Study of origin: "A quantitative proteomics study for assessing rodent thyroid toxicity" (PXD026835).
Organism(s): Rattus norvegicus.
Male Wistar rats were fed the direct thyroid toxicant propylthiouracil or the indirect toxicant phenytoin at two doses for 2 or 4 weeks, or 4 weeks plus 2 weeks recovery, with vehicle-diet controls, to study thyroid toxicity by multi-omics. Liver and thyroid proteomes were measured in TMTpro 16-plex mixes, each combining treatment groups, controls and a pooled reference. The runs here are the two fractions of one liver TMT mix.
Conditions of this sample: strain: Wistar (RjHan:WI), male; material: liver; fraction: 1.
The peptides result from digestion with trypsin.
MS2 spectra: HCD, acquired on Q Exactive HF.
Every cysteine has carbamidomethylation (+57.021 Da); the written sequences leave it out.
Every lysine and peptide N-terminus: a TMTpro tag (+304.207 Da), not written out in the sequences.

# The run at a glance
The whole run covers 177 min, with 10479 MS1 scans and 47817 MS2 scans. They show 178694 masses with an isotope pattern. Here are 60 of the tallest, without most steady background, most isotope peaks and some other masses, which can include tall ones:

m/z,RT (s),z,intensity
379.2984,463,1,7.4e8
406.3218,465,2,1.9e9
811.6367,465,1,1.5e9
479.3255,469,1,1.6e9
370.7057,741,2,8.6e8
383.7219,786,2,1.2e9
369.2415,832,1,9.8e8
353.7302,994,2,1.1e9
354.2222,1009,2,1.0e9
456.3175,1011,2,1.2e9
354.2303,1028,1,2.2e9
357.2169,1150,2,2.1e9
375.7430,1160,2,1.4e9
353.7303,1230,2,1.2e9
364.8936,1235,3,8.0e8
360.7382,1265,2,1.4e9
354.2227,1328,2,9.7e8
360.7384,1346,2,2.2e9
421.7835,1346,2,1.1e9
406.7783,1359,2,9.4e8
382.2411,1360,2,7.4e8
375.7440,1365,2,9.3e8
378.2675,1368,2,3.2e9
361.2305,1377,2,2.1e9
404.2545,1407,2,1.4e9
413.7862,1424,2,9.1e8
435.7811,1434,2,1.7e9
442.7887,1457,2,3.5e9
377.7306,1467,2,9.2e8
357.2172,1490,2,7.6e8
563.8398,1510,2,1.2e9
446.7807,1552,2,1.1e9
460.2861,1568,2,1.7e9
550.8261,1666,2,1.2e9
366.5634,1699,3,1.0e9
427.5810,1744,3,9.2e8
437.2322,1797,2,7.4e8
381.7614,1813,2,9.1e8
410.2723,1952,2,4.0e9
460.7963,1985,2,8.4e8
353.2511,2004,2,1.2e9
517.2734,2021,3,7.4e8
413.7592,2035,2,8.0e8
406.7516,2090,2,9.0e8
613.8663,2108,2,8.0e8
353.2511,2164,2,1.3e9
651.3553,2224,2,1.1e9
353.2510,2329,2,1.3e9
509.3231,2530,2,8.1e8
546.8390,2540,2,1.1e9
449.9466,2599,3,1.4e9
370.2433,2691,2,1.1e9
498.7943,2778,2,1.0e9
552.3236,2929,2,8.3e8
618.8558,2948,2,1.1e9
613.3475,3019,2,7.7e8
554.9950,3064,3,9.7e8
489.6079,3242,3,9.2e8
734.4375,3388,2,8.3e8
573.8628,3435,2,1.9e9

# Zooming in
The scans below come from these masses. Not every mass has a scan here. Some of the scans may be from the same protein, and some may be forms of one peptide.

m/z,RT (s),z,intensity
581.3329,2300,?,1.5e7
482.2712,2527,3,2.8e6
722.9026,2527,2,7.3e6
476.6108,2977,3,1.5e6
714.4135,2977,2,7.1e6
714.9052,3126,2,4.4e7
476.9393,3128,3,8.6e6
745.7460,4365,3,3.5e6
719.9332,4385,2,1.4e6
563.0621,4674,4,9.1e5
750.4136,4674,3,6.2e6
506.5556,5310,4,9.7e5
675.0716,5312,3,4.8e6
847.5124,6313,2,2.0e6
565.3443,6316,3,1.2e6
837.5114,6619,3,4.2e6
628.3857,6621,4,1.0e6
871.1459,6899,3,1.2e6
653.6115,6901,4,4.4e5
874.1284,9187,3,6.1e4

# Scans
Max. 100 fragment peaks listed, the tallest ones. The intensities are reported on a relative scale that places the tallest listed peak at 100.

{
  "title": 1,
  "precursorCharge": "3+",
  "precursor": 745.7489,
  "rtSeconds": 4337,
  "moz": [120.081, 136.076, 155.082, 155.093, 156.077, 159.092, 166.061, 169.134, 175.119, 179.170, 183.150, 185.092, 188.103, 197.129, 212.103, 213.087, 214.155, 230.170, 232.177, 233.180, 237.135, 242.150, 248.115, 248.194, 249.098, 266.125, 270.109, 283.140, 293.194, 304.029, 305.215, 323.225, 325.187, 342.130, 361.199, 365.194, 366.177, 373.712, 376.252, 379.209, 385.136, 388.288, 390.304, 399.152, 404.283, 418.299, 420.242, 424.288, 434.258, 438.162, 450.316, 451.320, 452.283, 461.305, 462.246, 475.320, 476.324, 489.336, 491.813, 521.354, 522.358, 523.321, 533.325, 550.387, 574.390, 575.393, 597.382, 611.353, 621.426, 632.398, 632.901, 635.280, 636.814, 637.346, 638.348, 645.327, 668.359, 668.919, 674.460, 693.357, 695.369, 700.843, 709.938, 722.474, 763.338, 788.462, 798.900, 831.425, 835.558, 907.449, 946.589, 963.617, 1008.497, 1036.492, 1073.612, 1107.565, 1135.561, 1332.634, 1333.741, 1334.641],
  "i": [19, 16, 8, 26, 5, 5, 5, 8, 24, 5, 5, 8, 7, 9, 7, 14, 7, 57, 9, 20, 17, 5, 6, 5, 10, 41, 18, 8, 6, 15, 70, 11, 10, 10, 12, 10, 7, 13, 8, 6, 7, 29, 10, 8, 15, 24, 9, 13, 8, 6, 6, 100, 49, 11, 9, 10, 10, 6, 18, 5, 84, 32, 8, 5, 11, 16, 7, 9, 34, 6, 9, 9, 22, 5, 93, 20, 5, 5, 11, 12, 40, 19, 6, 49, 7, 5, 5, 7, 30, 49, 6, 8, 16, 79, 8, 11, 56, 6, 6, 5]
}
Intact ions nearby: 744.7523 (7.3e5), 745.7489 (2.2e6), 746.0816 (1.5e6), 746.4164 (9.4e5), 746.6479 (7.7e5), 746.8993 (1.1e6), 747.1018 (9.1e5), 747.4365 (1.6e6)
Matches:
1) FADGPDEVHQLTVAK, 99%
From: Acyl-CoA dehydrogenase family, member 10 (Acad10, A0A8I6A4Z6)
Assignments: [(451.320, "y1"), (522.358, "y2"), (621.426, "y3"), (722.474, "y4"), (835.558, "y5"), (963.617, "y6"), (452.283, "b1"), (523.321, "b2"), (638.348, "b3"), (695.369, "b4"), (907.449, "b6"), (1036.492, "b7"), (1135.561, "b8"), (636.814, "b9(2+)"), (700.843, "b10(2+)"), (946.589, "y6-NH3"), (798.900, "b12-H2O(2+)"), (424.288, "a1"), (1008.497, "a7"), (1107.565, "a8"), (155.082, "internal-GP"), (185.092, "internal-PD-CO"), (213.087, "internal-PD"), (214.155, "internal-QL-CO"), (237.135, "internal-VH"), (242.150, "internal-QL"), (266.125, "internal-HQ"), (270.109, "internal-DGP"), (342.130, "internal-PDE"), (365.194, "internal-VHQ"), (366.177, "internal-EVH"), (379.209, "internal-HQL"), (385.136, "internal-DGPD"), (399.152, "internal-GPDE"), (120.081, "Imm-F"), (305.215, "whole tag")]

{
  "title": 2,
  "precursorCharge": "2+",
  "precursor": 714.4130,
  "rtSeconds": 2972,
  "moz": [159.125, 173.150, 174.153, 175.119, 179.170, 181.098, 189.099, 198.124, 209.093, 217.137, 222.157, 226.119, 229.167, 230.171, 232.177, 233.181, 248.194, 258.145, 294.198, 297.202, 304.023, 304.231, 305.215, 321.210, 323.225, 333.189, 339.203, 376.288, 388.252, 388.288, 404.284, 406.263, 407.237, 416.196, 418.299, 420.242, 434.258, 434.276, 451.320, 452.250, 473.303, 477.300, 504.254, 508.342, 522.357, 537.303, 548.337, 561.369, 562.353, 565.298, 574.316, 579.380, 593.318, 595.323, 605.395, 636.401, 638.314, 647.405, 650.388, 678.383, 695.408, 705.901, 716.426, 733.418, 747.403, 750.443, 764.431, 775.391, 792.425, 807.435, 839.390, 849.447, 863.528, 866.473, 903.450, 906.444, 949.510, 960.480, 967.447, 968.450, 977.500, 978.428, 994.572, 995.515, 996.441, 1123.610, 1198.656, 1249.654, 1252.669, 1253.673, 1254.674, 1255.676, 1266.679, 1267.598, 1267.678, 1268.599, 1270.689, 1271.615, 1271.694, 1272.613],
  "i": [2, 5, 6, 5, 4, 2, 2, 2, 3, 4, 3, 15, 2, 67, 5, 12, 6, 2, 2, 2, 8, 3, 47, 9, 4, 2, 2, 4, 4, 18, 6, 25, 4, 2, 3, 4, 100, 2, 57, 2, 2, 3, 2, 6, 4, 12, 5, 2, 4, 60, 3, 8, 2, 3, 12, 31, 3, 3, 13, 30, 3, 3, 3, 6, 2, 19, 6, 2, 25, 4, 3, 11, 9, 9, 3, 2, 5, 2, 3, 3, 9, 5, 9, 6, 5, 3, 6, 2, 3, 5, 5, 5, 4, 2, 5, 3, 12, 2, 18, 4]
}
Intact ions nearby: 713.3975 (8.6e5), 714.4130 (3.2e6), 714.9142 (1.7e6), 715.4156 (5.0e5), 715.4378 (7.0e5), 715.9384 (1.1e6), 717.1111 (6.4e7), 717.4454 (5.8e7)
Matches:
1) EMLNGQK, 99%
From: Glycerol-3-phosphate dehydrogenase [NAD(+)], cytoplasmic (Gpd1, O35077)
Assignments: [(451.320, "y1"), (579.380, "y2"), (636.401, "y3"), (750.443, "y4"), (863.528, "y5"), (994.572, "y6"), (434.258, "b1"), (565.298, "b2"), (678.383, "b3"), (792.425, "b4"), (849.447, "b5"), (977.500, "b6"), (561.369, "y2-H2O"), (562.353, "y2-NH3"), (733.418, "y4-NH3"), (775.391, "b4-NH3"), (960.480, "b6-NH3"), (406.263, "a1"), (537.303, "a2"), (650.388, "a3"), (764.431, "a4"), (949.510, "a6"), (705.901, "parent-NH3(2+)"), (416.196, "internal-MLNG"), (305.215, "whole tag")]

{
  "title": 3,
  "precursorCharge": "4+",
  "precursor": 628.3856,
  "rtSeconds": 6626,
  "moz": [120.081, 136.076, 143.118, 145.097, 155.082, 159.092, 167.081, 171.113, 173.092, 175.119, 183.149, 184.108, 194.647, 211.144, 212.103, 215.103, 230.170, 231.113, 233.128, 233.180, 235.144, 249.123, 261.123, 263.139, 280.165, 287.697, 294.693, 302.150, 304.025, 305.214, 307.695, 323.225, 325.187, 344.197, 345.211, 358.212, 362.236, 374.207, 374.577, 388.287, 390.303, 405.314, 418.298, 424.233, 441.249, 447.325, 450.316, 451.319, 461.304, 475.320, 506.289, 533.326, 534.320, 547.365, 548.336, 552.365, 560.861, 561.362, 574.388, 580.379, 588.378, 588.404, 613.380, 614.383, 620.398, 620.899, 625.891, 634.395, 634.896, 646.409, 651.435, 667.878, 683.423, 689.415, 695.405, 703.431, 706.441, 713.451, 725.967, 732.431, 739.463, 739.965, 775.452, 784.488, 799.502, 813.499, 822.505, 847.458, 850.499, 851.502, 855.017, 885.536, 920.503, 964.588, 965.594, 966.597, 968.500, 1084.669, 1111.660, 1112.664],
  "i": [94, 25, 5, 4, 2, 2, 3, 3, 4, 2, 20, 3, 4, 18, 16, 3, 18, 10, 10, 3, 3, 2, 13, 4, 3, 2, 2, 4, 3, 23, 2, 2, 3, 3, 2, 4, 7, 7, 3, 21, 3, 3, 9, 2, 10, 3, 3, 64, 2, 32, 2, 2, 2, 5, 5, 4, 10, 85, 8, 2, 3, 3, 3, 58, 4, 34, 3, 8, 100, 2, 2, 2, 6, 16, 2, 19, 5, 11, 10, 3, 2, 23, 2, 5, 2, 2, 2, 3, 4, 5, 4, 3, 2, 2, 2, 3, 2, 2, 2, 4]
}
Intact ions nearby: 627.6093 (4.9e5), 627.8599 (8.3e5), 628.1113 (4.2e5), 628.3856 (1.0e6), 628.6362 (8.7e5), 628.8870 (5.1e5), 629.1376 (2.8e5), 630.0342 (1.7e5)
Matches:
1) GLVDKFPLFTAVYK, 99%
From: Glycerol-3-phosphate dehydrogenase [NAD(+)], cytoplasmic (Gpd1, O35077)
Assignments: [(451.319, "y1"), (614.383, "y2"), (307.695, "y2(2+)"), (713.451, "y3"), (784.488, "y4"), (885.536, "y5"), (695.405, "y9(2+)"), (362.236, "b1"), (475.320, "b2"), (574.388, "b3"), (689.415, "b4"), (561.362, "b5(2+)"), (634.896, "b6(2+)"), (683.423, "b7(2+)"), (739.965, "b8(2+)"), (813.499, "b9(2+)"), (625.891, "b6-H2O(2+)"), (855.017, "b10-H2O(2+)"), (447.325, "a2"), (143.118, "internal-AV-CO"), (145.097, "internal-TA-CO"), (155.082, "internal-TA-H2O"), (171.113, "internal-AV"), (173.092, "internal-TA"), (183.149, "internal-PL-CO"), (211.144, "internal-PL"), (215.103, "internal-VD"), (231.113, "internal-FT-H2O"), (235.144, "internal-VY-CO"), (249.123, "internal-FT"), (263.139, "internal-VY"), (358.212, "internal-FPL"), (548.336, "internal-DK"), (580.379, "internal-KF"), (120.081, "Imm-F"), (136.076, "Imm-Y"), (305.214, "whole tag")]
Probable co-eluting peptide: LGLDFPNLPYLIDGSHK, 4+, precursor 627.61. Ions: y2 588.378, b3 588.404, b4 703.431, y4 732.431, y5 847.458, b5 850.499

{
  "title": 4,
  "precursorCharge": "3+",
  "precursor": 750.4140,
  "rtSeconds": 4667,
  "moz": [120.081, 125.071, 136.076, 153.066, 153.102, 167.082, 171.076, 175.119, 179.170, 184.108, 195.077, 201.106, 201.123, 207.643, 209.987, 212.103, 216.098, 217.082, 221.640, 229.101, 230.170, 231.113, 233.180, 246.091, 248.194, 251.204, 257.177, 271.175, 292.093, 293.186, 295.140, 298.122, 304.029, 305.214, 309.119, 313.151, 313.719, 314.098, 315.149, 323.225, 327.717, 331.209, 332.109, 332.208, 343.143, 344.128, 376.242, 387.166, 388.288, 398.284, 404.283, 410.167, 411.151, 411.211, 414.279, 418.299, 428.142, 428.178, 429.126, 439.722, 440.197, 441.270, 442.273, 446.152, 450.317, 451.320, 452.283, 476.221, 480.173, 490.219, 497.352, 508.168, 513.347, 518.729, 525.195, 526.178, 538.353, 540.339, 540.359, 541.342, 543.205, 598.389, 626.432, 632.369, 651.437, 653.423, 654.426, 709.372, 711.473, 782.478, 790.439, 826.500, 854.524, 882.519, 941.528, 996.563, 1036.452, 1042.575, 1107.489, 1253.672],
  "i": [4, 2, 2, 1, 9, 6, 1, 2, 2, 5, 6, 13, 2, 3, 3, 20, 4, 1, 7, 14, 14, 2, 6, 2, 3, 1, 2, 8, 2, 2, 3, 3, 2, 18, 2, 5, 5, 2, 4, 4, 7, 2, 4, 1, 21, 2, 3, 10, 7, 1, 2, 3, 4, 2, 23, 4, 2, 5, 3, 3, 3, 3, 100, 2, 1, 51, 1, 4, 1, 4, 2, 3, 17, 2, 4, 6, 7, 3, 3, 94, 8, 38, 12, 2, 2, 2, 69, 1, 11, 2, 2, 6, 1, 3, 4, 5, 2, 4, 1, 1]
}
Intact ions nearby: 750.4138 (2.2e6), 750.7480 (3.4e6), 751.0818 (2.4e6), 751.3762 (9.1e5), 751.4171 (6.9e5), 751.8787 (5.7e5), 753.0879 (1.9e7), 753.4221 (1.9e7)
Matches:
1) HVIPMNPNTDDLFK, 99%
From: Plastin-3 (Pls3, Q63598)
Assignments: [(451.320, "y1"), (598.389, "y2"), (711.473, "y3"), (826.500, "y4"), (941.528, "y5"), (1042.575, "y6"), (1253.672, "y8"), (442.273, "b1"), (221.640, "b1(2+)"), (541.342, "b2"), (271.175, "b2(2+)"), (654.426, "b3"), (327.717, "b3(2+)"), (376.242, "b4(2+)"), (882.519, "b5"), (996.563, "b6"), (414.279, "a1"), (513.347, "a2"), (626.432, "a3"), (854.524, "a5"), (184.108, "internal-NP-CO"), (201.106, "internal-PM-CO"), (212.103, "internal-NP"), (216.098, "internal-NT"), (217.082, "internal-TD"), (229.101, "internal-PM"), (246.091, "internal-MN"), (295.140, "internal-PNT-H2O"), (313.151, "internal-PNT"), (314.098, "internal-TDD-H2O"), (332.109, "internal-TDD"), (343.143, "internal-PMN"), (428.178, "internal-PNTD"), (440.197, "internal-PMNP"), (446.152, "internal-NTDD"), (543.205, "internal-PNTDD"), (120.081, "Imm-F"), (305.214, "whole tag")]

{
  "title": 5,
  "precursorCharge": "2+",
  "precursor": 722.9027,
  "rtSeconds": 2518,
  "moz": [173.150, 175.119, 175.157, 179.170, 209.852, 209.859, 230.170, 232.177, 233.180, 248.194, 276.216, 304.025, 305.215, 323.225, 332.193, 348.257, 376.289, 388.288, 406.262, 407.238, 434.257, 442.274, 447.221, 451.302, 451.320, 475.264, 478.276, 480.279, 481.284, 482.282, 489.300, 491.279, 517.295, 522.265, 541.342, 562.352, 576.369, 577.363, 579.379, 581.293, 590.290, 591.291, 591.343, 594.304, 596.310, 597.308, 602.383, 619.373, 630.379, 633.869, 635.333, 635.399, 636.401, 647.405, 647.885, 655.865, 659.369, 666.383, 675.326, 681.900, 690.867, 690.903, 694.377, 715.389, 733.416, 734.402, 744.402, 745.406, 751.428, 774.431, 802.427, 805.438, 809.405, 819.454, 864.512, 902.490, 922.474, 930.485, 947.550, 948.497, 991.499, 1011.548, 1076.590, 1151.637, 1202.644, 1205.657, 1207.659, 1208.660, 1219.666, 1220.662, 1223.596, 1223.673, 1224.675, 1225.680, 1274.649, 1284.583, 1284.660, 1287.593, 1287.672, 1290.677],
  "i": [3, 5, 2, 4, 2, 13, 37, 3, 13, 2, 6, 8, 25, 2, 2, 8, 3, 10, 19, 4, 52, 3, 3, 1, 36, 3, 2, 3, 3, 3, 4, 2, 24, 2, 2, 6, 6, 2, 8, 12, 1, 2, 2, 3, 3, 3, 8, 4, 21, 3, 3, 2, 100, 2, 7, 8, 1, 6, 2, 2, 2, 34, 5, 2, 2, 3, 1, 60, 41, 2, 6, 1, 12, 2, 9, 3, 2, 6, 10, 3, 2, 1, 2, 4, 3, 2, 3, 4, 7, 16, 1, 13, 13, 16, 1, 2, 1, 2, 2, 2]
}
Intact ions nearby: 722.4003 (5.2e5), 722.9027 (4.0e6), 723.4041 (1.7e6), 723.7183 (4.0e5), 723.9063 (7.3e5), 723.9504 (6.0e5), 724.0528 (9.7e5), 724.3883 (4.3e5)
Relative to scan 2, the neutral mass is about 16.98 Da heavier. Recurring here: that scan's b1, y1, y2 and y3. Moved by the same mass: scan 2's b4 to 809.405, y6 to 1011.548.
Matches:
1) EM[+15.9949]LN[+0.9840]GQK, 99%
From: Glycerol-3-phosphate dehydrogenase [NAD(+)], cytoplasmic (Gpd1, O35077)
Assignments: [(451.320, "y1"), (579.379, "y2"), (636.401, "y3"), (751.428, "y4"), (864.512, "y5"), (1011.548, "y6"), (434.257, "b1"), (581.293, "b2"), (694.377, "b3"), (809.405, "b4"), (562.352, "y2-NH3"), (619.373, "y3-NH3"), (733.416, "y4-H2O"), (734.402, "y4-NH3"), (947.550, "y6-CH4SO"), (517.295, "b2-CH4SO"), (630.379, "b3-CH4SO"), (745.406, "b4-CH4SO"), (802.427, "b5-CH4SO"), (930.485, "b6-CH4SO"), (406.262, "a1"), (666.383, "a3"), (690.903, "parent-CH4SO(2+)"), (305.215, "whole tag")]

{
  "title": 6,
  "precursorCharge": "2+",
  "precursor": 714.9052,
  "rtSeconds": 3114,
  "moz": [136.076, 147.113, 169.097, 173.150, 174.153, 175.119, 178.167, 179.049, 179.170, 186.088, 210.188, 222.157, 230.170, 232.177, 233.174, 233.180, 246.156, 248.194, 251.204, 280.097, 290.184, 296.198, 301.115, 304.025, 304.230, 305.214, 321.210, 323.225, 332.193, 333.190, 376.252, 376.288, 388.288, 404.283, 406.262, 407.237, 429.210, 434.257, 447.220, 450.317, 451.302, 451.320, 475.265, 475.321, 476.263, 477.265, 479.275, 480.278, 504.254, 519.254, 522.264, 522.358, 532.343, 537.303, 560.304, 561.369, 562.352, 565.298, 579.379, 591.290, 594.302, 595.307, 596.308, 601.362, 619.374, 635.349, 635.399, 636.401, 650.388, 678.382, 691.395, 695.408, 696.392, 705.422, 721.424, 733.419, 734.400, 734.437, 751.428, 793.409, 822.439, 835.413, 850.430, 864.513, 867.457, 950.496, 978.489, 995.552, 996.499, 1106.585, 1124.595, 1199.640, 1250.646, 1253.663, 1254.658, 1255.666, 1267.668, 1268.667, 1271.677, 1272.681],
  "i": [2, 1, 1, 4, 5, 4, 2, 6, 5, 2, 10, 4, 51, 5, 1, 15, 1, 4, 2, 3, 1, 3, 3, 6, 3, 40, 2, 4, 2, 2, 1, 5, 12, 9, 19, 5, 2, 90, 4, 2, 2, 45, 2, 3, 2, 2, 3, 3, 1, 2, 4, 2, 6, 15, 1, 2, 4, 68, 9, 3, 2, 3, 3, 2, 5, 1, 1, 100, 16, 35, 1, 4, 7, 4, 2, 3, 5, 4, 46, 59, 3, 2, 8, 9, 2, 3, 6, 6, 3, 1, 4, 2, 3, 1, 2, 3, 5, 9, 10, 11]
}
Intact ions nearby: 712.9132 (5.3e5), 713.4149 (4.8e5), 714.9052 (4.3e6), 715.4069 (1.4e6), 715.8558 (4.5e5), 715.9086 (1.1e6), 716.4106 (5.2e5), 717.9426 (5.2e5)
Against scan 2, this peptide measures about 0.98 Da heavier. Shared peaks include scan 2's b1, b2, b3, y1, y2 and y3. Moved by the same mass: that scan's b4 to 793.409, b5 to 850.430, b6 to 978.489, y4 to 751.428, y5 to 864.513.
Matches:
1) EMLN[+0.9840]GQK, 99%
From: Glycerol-3-phosphate dehydrogenase [NAD(+)], cytoplasmic (Gpd1, O35077)
Assignments: [(451.320, "y1"), (579.379, "y2"), (636.401, "y3"), (751.428, "y4"), (864.513, "y5"), (995.552, "y6"), (434.257, "b1"), (565.298, "b2"), (678.382, "b3"), (793.409, "b4"), (850.430, "b5"), (978.489, "b6"), (561.369, "y2-H2O"), (562.352, "y2-NH3"), (619.374, "y3-NH3"), (733.419, "y4-H2O"), (734.400, "y4-NH3"), (406.262, "a1"), (537.303, "a2"), (650.388, "a3"), (822.439, "a5"), (950.496, "a6"), (186.088, "internal-GQ"), (301.115, "internal-N[+0.9840]GQ"), (305.214, "whole tag")]

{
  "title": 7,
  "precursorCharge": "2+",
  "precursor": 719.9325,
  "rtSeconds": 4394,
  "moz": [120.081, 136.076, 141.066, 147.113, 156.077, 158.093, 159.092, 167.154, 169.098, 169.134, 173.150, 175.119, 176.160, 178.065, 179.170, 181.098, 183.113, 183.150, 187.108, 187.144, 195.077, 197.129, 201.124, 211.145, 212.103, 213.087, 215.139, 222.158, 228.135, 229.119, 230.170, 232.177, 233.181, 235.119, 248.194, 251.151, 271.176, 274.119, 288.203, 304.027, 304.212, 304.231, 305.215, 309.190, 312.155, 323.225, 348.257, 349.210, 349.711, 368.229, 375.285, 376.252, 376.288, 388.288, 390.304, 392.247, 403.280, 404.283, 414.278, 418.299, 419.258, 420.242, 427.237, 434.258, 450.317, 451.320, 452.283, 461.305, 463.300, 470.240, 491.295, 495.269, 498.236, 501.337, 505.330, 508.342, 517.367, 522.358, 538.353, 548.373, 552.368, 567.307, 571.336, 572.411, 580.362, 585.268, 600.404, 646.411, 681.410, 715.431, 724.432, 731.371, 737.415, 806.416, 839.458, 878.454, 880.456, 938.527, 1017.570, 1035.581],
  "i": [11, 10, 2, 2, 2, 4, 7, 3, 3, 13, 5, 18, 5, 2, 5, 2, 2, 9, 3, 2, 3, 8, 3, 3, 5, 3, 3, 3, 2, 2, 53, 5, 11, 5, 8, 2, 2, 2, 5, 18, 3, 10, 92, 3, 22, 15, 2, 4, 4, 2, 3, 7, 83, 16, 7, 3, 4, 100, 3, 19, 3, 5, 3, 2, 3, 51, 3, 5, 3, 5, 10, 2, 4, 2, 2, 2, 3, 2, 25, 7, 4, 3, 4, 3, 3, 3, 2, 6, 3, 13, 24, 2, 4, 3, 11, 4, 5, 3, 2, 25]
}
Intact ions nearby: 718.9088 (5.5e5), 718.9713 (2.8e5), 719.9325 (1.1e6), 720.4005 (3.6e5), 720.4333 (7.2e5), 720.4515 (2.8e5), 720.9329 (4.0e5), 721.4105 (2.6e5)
Matches:
1) VPVDWSK, 99%
From: Plastin-3 (Pls3, Q63598)
Assignments: [(451.320, "y1"), (538.353, "y2"), (724.432, "y3"), (839.458, "y4"), (938.527, "y5"), (1035.581, "y6"), (404.283, "b1"), (501.337, "b2"), (600.404, "b3"), (715.431, "b4"), (1017.570, "y6-H2O"), (376.288, "a1"), (572.411, "a3"), (312.155, "internal-PVD"), (498.236, "internal-PVDW"), (585.268, "internal-PVDWS"), (159.092, "Imm-W"), (305.215, "whole tag")]

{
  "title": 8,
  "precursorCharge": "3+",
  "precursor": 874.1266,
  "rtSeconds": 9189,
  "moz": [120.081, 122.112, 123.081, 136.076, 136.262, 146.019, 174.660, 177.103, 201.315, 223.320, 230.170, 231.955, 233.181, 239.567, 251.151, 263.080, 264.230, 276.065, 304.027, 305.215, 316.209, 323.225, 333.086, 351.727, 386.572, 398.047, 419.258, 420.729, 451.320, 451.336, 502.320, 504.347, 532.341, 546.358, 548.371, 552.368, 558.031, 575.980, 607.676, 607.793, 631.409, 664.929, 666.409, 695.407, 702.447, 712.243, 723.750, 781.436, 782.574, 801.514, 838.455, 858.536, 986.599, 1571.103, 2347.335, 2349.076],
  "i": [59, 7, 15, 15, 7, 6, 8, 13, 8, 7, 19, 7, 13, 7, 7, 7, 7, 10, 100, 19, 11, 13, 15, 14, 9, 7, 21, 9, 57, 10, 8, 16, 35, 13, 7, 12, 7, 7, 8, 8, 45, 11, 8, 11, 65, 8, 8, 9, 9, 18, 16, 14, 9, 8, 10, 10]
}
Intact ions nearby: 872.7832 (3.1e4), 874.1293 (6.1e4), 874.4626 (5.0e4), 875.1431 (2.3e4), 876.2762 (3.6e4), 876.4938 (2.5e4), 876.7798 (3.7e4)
Matches:
1) NIVAVGAGFCDGLGFGDNTK, 99%
From: Glycerol-3-phosphate dehydrogenase [NAD(+)], cytoplasmic (Gpd1, O35077)
Assignments: [(451.320, "y1"), (552.368, "y2"), (666.409, "y3"), (781.436, "y4"), (838.455, "y5"), (419.258, "b1"), (532.341, "b2"), (631.409, "b3"), (702.447, "b4"), (801.514, "b5"), (858.536, "b6"), (986.599, "b8"), (504.347, "a2"), (276.065, "internal-CD"), (333.086, "internal-CDG"), (120.081, "Imm-F"), (305.215, "whole tag")]

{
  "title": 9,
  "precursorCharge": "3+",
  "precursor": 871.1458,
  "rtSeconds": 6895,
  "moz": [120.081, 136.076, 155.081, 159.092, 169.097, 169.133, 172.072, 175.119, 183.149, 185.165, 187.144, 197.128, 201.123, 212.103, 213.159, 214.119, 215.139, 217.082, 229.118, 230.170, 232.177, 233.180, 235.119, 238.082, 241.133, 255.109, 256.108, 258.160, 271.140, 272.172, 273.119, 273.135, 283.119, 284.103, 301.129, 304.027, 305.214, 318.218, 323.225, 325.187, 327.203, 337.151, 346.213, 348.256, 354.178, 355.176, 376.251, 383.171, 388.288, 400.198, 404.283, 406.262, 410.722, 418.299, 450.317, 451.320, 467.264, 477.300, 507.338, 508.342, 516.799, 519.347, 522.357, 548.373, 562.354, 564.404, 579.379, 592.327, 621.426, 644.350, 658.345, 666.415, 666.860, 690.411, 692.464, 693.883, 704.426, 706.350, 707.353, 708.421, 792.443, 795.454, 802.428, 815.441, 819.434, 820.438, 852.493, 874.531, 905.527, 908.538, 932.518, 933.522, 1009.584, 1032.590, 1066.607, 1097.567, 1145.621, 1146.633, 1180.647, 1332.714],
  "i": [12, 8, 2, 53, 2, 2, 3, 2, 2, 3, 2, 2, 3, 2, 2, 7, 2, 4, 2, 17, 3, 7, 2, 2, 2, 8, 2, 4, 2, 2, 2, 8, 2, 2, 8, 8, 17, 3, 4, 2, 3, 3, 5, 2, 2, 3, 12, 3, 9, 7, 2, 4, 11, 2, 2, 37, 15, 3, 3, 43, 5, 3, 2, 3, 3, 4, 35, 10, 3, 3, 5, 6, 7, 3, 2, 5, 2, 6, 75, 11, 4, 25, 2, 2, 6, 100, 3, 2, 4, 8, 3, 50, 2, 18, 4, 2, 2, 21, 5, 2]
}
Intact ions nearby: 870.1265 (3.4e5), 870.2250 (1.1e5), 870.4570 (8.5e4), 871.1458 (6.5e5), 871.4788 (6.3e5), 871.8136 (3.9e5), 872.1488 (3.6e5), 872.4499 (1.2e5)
Matches:
1) ATDDIIVNWVNGTLSEAGK, 99%
From: Plastin-3 (Pls3, Q63598)
Assignments: [(451.320, "y1"), (508.342, "y2"), (579.379, "y3"), (708.421, "y4"), (795.454, "y5"), (908.538, "y6"), (1009.584, "y7"), (1066.607, "y8"), (1180.647, "y9"), (376.251, "b1"), (477.300, "b2"), (592.327, "b3"), (707.353, "b4"), (820.438, "b5"), (933.522, "b6"), (1032.590, "b7"), (1146.633, "b8"), (1332.714, "b9"), (562.354, "y3-NH3"), (690.411, "y4-H2O"), (802.428, "b5-H2O"), (348.256, "a1"), (792.443, "a5"), (905.527, "a6"), (172.072, "internal-NG"), (185.165, "internal-IV-CO"), (187.144, "internal-TL-CO"), (197.128, "internal-TL-H2O"), (201.123, "internal-LS"), (213.159, "internal-IV"), (214.119, "internal-VN"), (215.139, "internal-TL"), (217.082, "internal-TD"), (229.118, "internal-DI"), (255.109, "internal-NGT-H2O"), (271.140, "internal-VNG"), (273.119, "internal-NGT"), (273.135, "internal-NW-CO"), (301.129, "internal-NW"), (327.203, "internal-IVN"), (400.198, "internal-VNW"), (159.092, "Imm-W"), (305.214, "whole tag")]

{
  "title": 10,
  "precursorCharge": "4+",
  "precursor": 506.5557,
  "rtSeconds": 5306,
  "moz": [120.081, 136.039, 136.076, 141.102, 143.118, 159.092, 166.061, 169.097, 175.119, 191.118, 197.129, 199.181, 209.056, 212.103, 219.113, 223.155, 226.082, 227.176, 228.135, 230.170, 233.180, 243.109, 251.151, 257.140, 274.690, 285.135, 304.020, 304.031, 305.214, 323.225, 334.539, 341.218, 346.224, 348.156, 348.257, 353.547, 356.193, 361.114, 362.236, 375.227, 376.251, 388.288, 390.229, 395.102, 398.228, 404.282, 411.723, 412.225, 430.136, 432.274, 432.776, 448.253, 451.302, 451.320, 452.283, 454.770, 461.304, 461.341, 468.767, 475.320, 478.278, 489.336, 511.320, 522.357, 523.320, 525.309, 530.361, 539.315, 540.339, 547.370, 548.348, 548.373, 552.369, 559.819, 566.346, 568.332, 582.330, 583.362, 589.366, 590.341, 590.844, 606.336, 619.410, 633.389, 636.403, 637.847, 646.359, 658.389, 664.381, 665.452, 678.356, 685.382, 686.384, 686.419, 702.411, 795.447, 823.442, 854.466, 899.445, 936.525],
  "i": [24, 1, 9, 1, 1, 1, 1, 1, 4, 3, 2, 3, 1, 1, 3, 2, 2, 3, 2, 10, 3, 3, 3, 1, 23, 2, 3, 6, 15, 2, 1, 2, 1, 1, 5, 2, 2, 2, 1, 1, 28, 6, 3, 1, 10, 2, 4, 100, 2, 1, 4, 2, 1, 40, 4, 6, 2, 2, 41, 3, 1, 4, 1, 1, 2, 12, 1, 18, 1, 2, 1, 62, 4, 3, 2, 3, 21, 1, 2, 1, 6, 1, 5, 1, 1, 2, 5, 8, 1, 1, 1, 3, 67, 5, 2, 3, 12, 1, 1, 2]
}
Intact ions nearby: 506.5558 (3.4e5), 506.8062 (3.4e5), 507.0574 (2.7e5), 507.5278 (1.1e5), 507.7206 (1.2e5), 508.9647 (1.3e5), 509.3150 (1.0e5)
Matches:
1) AYFHLLNQIAPK, 99%
From: Plastin-3 (Pls3, Q63598)
Assignments: [(451.320, "y1"), (548.373, "y2"), (274.690, "y2(2+)"), (619.410, "y3"), (376.251, "b1"), (539.315, "b2"), (686.384, "b3"), (823.442, "b4"), (412.225, "b4(2+)"), (936.525, "b5"), (468.767, "b5(2+)"), (525.309, "b6(2+)"), (582.330, "b7(2+)"), (646.359, "b8(2+)"), (530.361, "y2-H2O"), (637.847, "b8-NH3(2+)"), (348.257, "a1"), (511.320, "a2"), (658.389, "a3"), (795.447, "a4"), (141.102, "internal-AP-CO"), (169.097, "internal-AP"), (199.181, "internal-LL-CO"), (223.155, "internal-HL-CO"), (227.176, "internal-LL"), (228.135, "internal-LN"), (243.109, "internal-NQ"), (251.151, "internal-HL"), (257.140, "internal-FH-CO"), (285.135, "internal-FH"), (341.218, "internal-LLN"), (356.193, "internal-LNQ"), (478.278, "internal-HLLN"), (120.081, "Imm-F"), (136.076, "Imm-Y"), (305.214, "whole tag")]

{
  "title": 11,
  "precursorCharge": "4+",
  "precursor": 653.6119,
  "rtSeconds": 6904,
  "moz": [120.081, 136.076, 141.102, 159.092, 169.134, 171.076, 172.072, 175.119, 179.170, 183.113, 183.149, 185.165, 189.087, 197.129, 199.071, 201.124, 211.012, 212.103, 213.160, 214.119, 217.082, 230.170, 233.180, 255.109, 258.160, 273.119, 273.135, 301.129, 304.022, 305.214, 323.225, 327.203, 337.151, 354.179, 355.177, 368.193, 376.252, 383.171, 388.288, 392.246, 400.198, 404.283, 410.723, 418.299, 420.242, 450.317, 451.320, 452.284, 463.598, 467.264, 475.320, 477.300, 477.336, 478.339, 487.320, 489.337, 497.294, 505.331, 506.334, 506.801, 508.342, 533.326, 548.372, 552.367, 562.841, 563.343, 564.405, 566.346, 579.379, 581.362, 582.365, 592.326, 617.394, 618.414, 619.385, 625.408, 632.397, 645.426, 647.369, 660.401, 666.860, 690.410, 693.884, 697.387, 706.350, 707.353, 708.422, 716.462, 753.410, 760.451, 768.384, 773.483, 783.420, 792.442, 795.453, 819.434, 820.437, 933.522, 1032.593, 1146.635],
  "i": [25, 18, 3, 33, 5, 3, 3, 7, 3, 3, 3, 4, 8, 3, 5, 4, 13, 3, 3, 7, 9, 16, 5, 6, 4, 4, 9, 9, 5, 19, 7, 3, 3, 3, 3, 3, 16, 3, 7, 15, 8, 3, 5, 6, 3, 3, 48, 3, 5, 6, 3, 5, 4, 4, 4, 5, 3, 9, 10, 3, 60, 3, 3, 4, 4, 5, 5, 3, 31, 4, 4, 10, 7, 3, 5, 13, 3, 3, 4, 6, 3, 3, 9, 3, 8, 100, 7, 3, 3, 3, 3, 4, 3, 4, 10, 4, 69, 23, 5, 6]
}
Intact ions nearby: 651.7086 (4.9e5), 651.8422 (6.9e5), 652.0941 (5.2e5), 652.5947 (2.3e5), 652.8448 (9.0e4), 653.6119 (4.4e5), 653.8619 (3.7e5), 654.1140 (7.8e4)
The same neutral mass as scan 9, at another charge and at about the same time. Recurring here: scan 9's b6, b7, b8, y1, y2, y3, y4 and y5.
Matches:
1) ATDDIIVNWVNGTLSEAGK, 99%
From: Plastin-3 (Pls3, Q63598)
Assignments: [(451.320, "y1"), (508.342, "y2"), (579.379, "y3"), (708.422, "y4"), (795.453, "y5"), (376.252, "b1"), (477.300, "b2"), (592.326, "b3"), (707.353, "b4"), (820.437, "b5"), (933.522, "b6"), (1032.593, "b7"), (1146.635, "b8"), (690.410, "y4-H2O"), (792.442, "a5"), (172.072, "internal-NG"), (183.113, "internal-LS-H2O"), (185.165, "internal-IV-CO"), (189.087, "internal-TD-CO"), (199.071, "internal-TD-H2O"), (201.124, "internal-LS"), (213.160, "internal-IV"), (214.119, "internal-VN"), (217.082, "internal-TD"), (255.109, "internal-NGT-H2O"), (273.119, "internal-NGT"), (273.135, "internal-NW-CO"), (301.129, "internal-NW"), (327.203, "internal-IVN"), (400.198, "internal-VNW"), (159.092, "Imm-W"), (305.214, "whole tag")]

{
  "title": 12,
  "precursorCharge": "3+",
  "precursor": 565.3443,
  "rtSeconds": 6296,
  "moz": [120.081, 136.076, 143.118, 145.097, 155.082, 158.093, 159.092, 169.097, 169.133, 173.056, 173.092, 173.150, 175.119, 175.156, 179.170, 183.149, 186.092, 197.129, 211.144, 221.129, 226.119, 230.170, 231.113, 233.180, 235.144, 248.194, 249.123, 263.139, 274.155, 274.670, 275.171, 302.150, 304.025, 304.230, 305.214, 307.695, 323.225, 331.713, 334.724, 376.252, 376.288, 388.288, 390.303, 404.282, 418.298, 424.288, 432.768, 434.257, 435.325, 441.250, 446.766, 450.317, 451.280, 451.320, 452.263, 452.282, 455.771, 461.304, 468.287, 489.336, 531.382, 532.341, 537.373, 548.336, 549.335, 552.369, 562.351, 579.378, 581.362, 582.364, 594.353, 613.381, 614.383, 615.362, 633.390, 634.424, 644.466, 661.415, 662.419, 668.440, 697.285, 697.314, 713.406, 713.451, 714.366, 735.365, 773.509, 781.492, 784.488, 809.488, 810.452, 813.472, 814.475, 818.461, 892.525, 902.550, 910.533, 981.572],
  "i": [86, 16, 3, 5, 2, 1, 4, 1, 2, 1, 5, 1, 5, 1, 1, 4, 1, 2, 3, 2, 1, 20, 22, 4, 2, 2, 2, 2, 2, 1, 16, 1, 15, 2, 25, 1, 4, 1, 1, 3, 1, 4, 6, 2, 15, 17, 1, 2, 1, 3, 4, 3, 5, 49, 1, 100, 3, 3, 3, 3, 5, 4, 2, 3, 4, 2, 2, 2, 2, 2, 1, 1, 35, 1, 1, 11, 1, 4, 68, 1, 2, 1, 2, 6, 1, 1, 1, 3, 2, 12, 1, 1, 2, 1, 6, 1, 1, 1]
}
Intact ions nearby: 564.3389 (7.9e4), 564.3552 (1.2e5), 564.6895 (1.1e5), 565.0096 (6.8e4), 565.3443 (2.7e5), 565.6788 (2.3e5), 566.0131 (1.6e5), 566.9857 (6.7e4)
Against scan 3, this peptide measures about 816.50 Da lighter. The peaks in common include that scan's y1, y2, y2(2+), y3 and y4.
Matches:
1) FPLFTAVYK, 99%
From: Glycerol-3-phosphate dehydrogenase [NAD(+)], cytoplasmic (Gpd1, O35077)
Assignments: [(451.320, "y1"), (614.383, "y2"), (307.695, "y2(2+)"), (713.451, "y3"), (784.488, "y4"), (452.282, "b1"), (549.335, "b2"), (662.419, "b3"), (809.488, "b4"), (910.533, "b5"), (981.572, "b6"), (892.525, "b5-H2O"), (424.288, "a1"), (634.424, "a3"), (781.492, "a4"), (145.097, "internal-TA-CO"), (155.082, "internal-TA-H2O"), (173.092, "internal-TA"), (183.149, "internal-PL-CO"), (211.144, "internal-PL"), (221.129, "internal-FT-CO"), (231.113, "internal-FT-H2O"), (235.144, "internal-VY-CO"), (249.123, "internal-FT"), (263.139, "internal-VY"), (120.081, "Imm-F"), (136.076, "Imm-Y"), (305.214, "whole tag")]

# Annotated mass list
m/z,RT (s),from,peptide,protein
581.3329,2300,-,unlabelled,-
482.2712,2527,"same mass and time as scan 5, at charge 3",EM[+15.9949]LN[+0.9840]GQK,Gpd1
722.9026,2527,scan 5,EM[+15.9949]LN[+0.9840]GQK,Gpd1
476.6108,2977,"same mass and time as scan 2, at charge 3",EMLNGQK,Gpd1
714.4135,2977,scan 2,EMLNGQK,Gpd1
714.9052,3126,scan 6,EMLN[+0.9840]GQK,Gpd1
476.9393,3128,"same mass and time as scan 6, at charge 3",EMLN[+0.9840]GQK,Gpd1
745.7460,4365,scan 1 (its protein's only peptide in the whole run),FADGPDEVHQLTVAK,Acad10 (rests on one peptide)
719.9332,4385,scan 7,VPVDWSK,Pls3
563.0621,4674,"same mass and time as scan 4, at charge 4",HVIPMNPNTDDLFK,Pls3
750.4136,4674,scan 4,HVIPMNPNTDDLFK,Pls3
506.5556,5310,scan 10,AYFHLLNQIAPK,Pls3
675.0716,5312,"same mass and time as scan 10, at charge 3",AYFHLLNQIAPK,Pls3
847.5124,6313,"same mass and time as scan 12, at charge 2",FPLFTAVYK,Gpd1
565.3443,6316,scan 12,FPLFTAVYK,Gpd1
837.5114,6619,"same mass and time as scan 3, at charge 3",GLVDKFPLFTAVYK,Gpd1
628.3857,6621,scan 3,GLVDKFPLFTAVYK,Gpd1
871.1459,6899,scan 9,ATDDIIVNWVNGTLSEAGK,Pls3
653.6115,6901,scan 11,ATDDIIVNWVNGTLSEAGK,Pls3
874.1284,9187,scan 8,NIVAVGAGFCDGLGFGDNTK,Gpd1

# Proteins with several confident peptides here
- Scans 2, 3, 5, 6, 8 and 12: 4 peptides of Glycerol-3-phosphate dehydrogenase [NAD(+)], cytoplasmic (Gpd1, O35077). These scans cover residues 205-224, 290-296 and 314-327 of its 349 residues.
- Scans 4, 7, 9, 10 and 11: 4 peptides of Plastin-3 (Pls3, Q63598). These scans cover residues 145-158, 301-312, 438-444 and 519-537 of its 630 residues.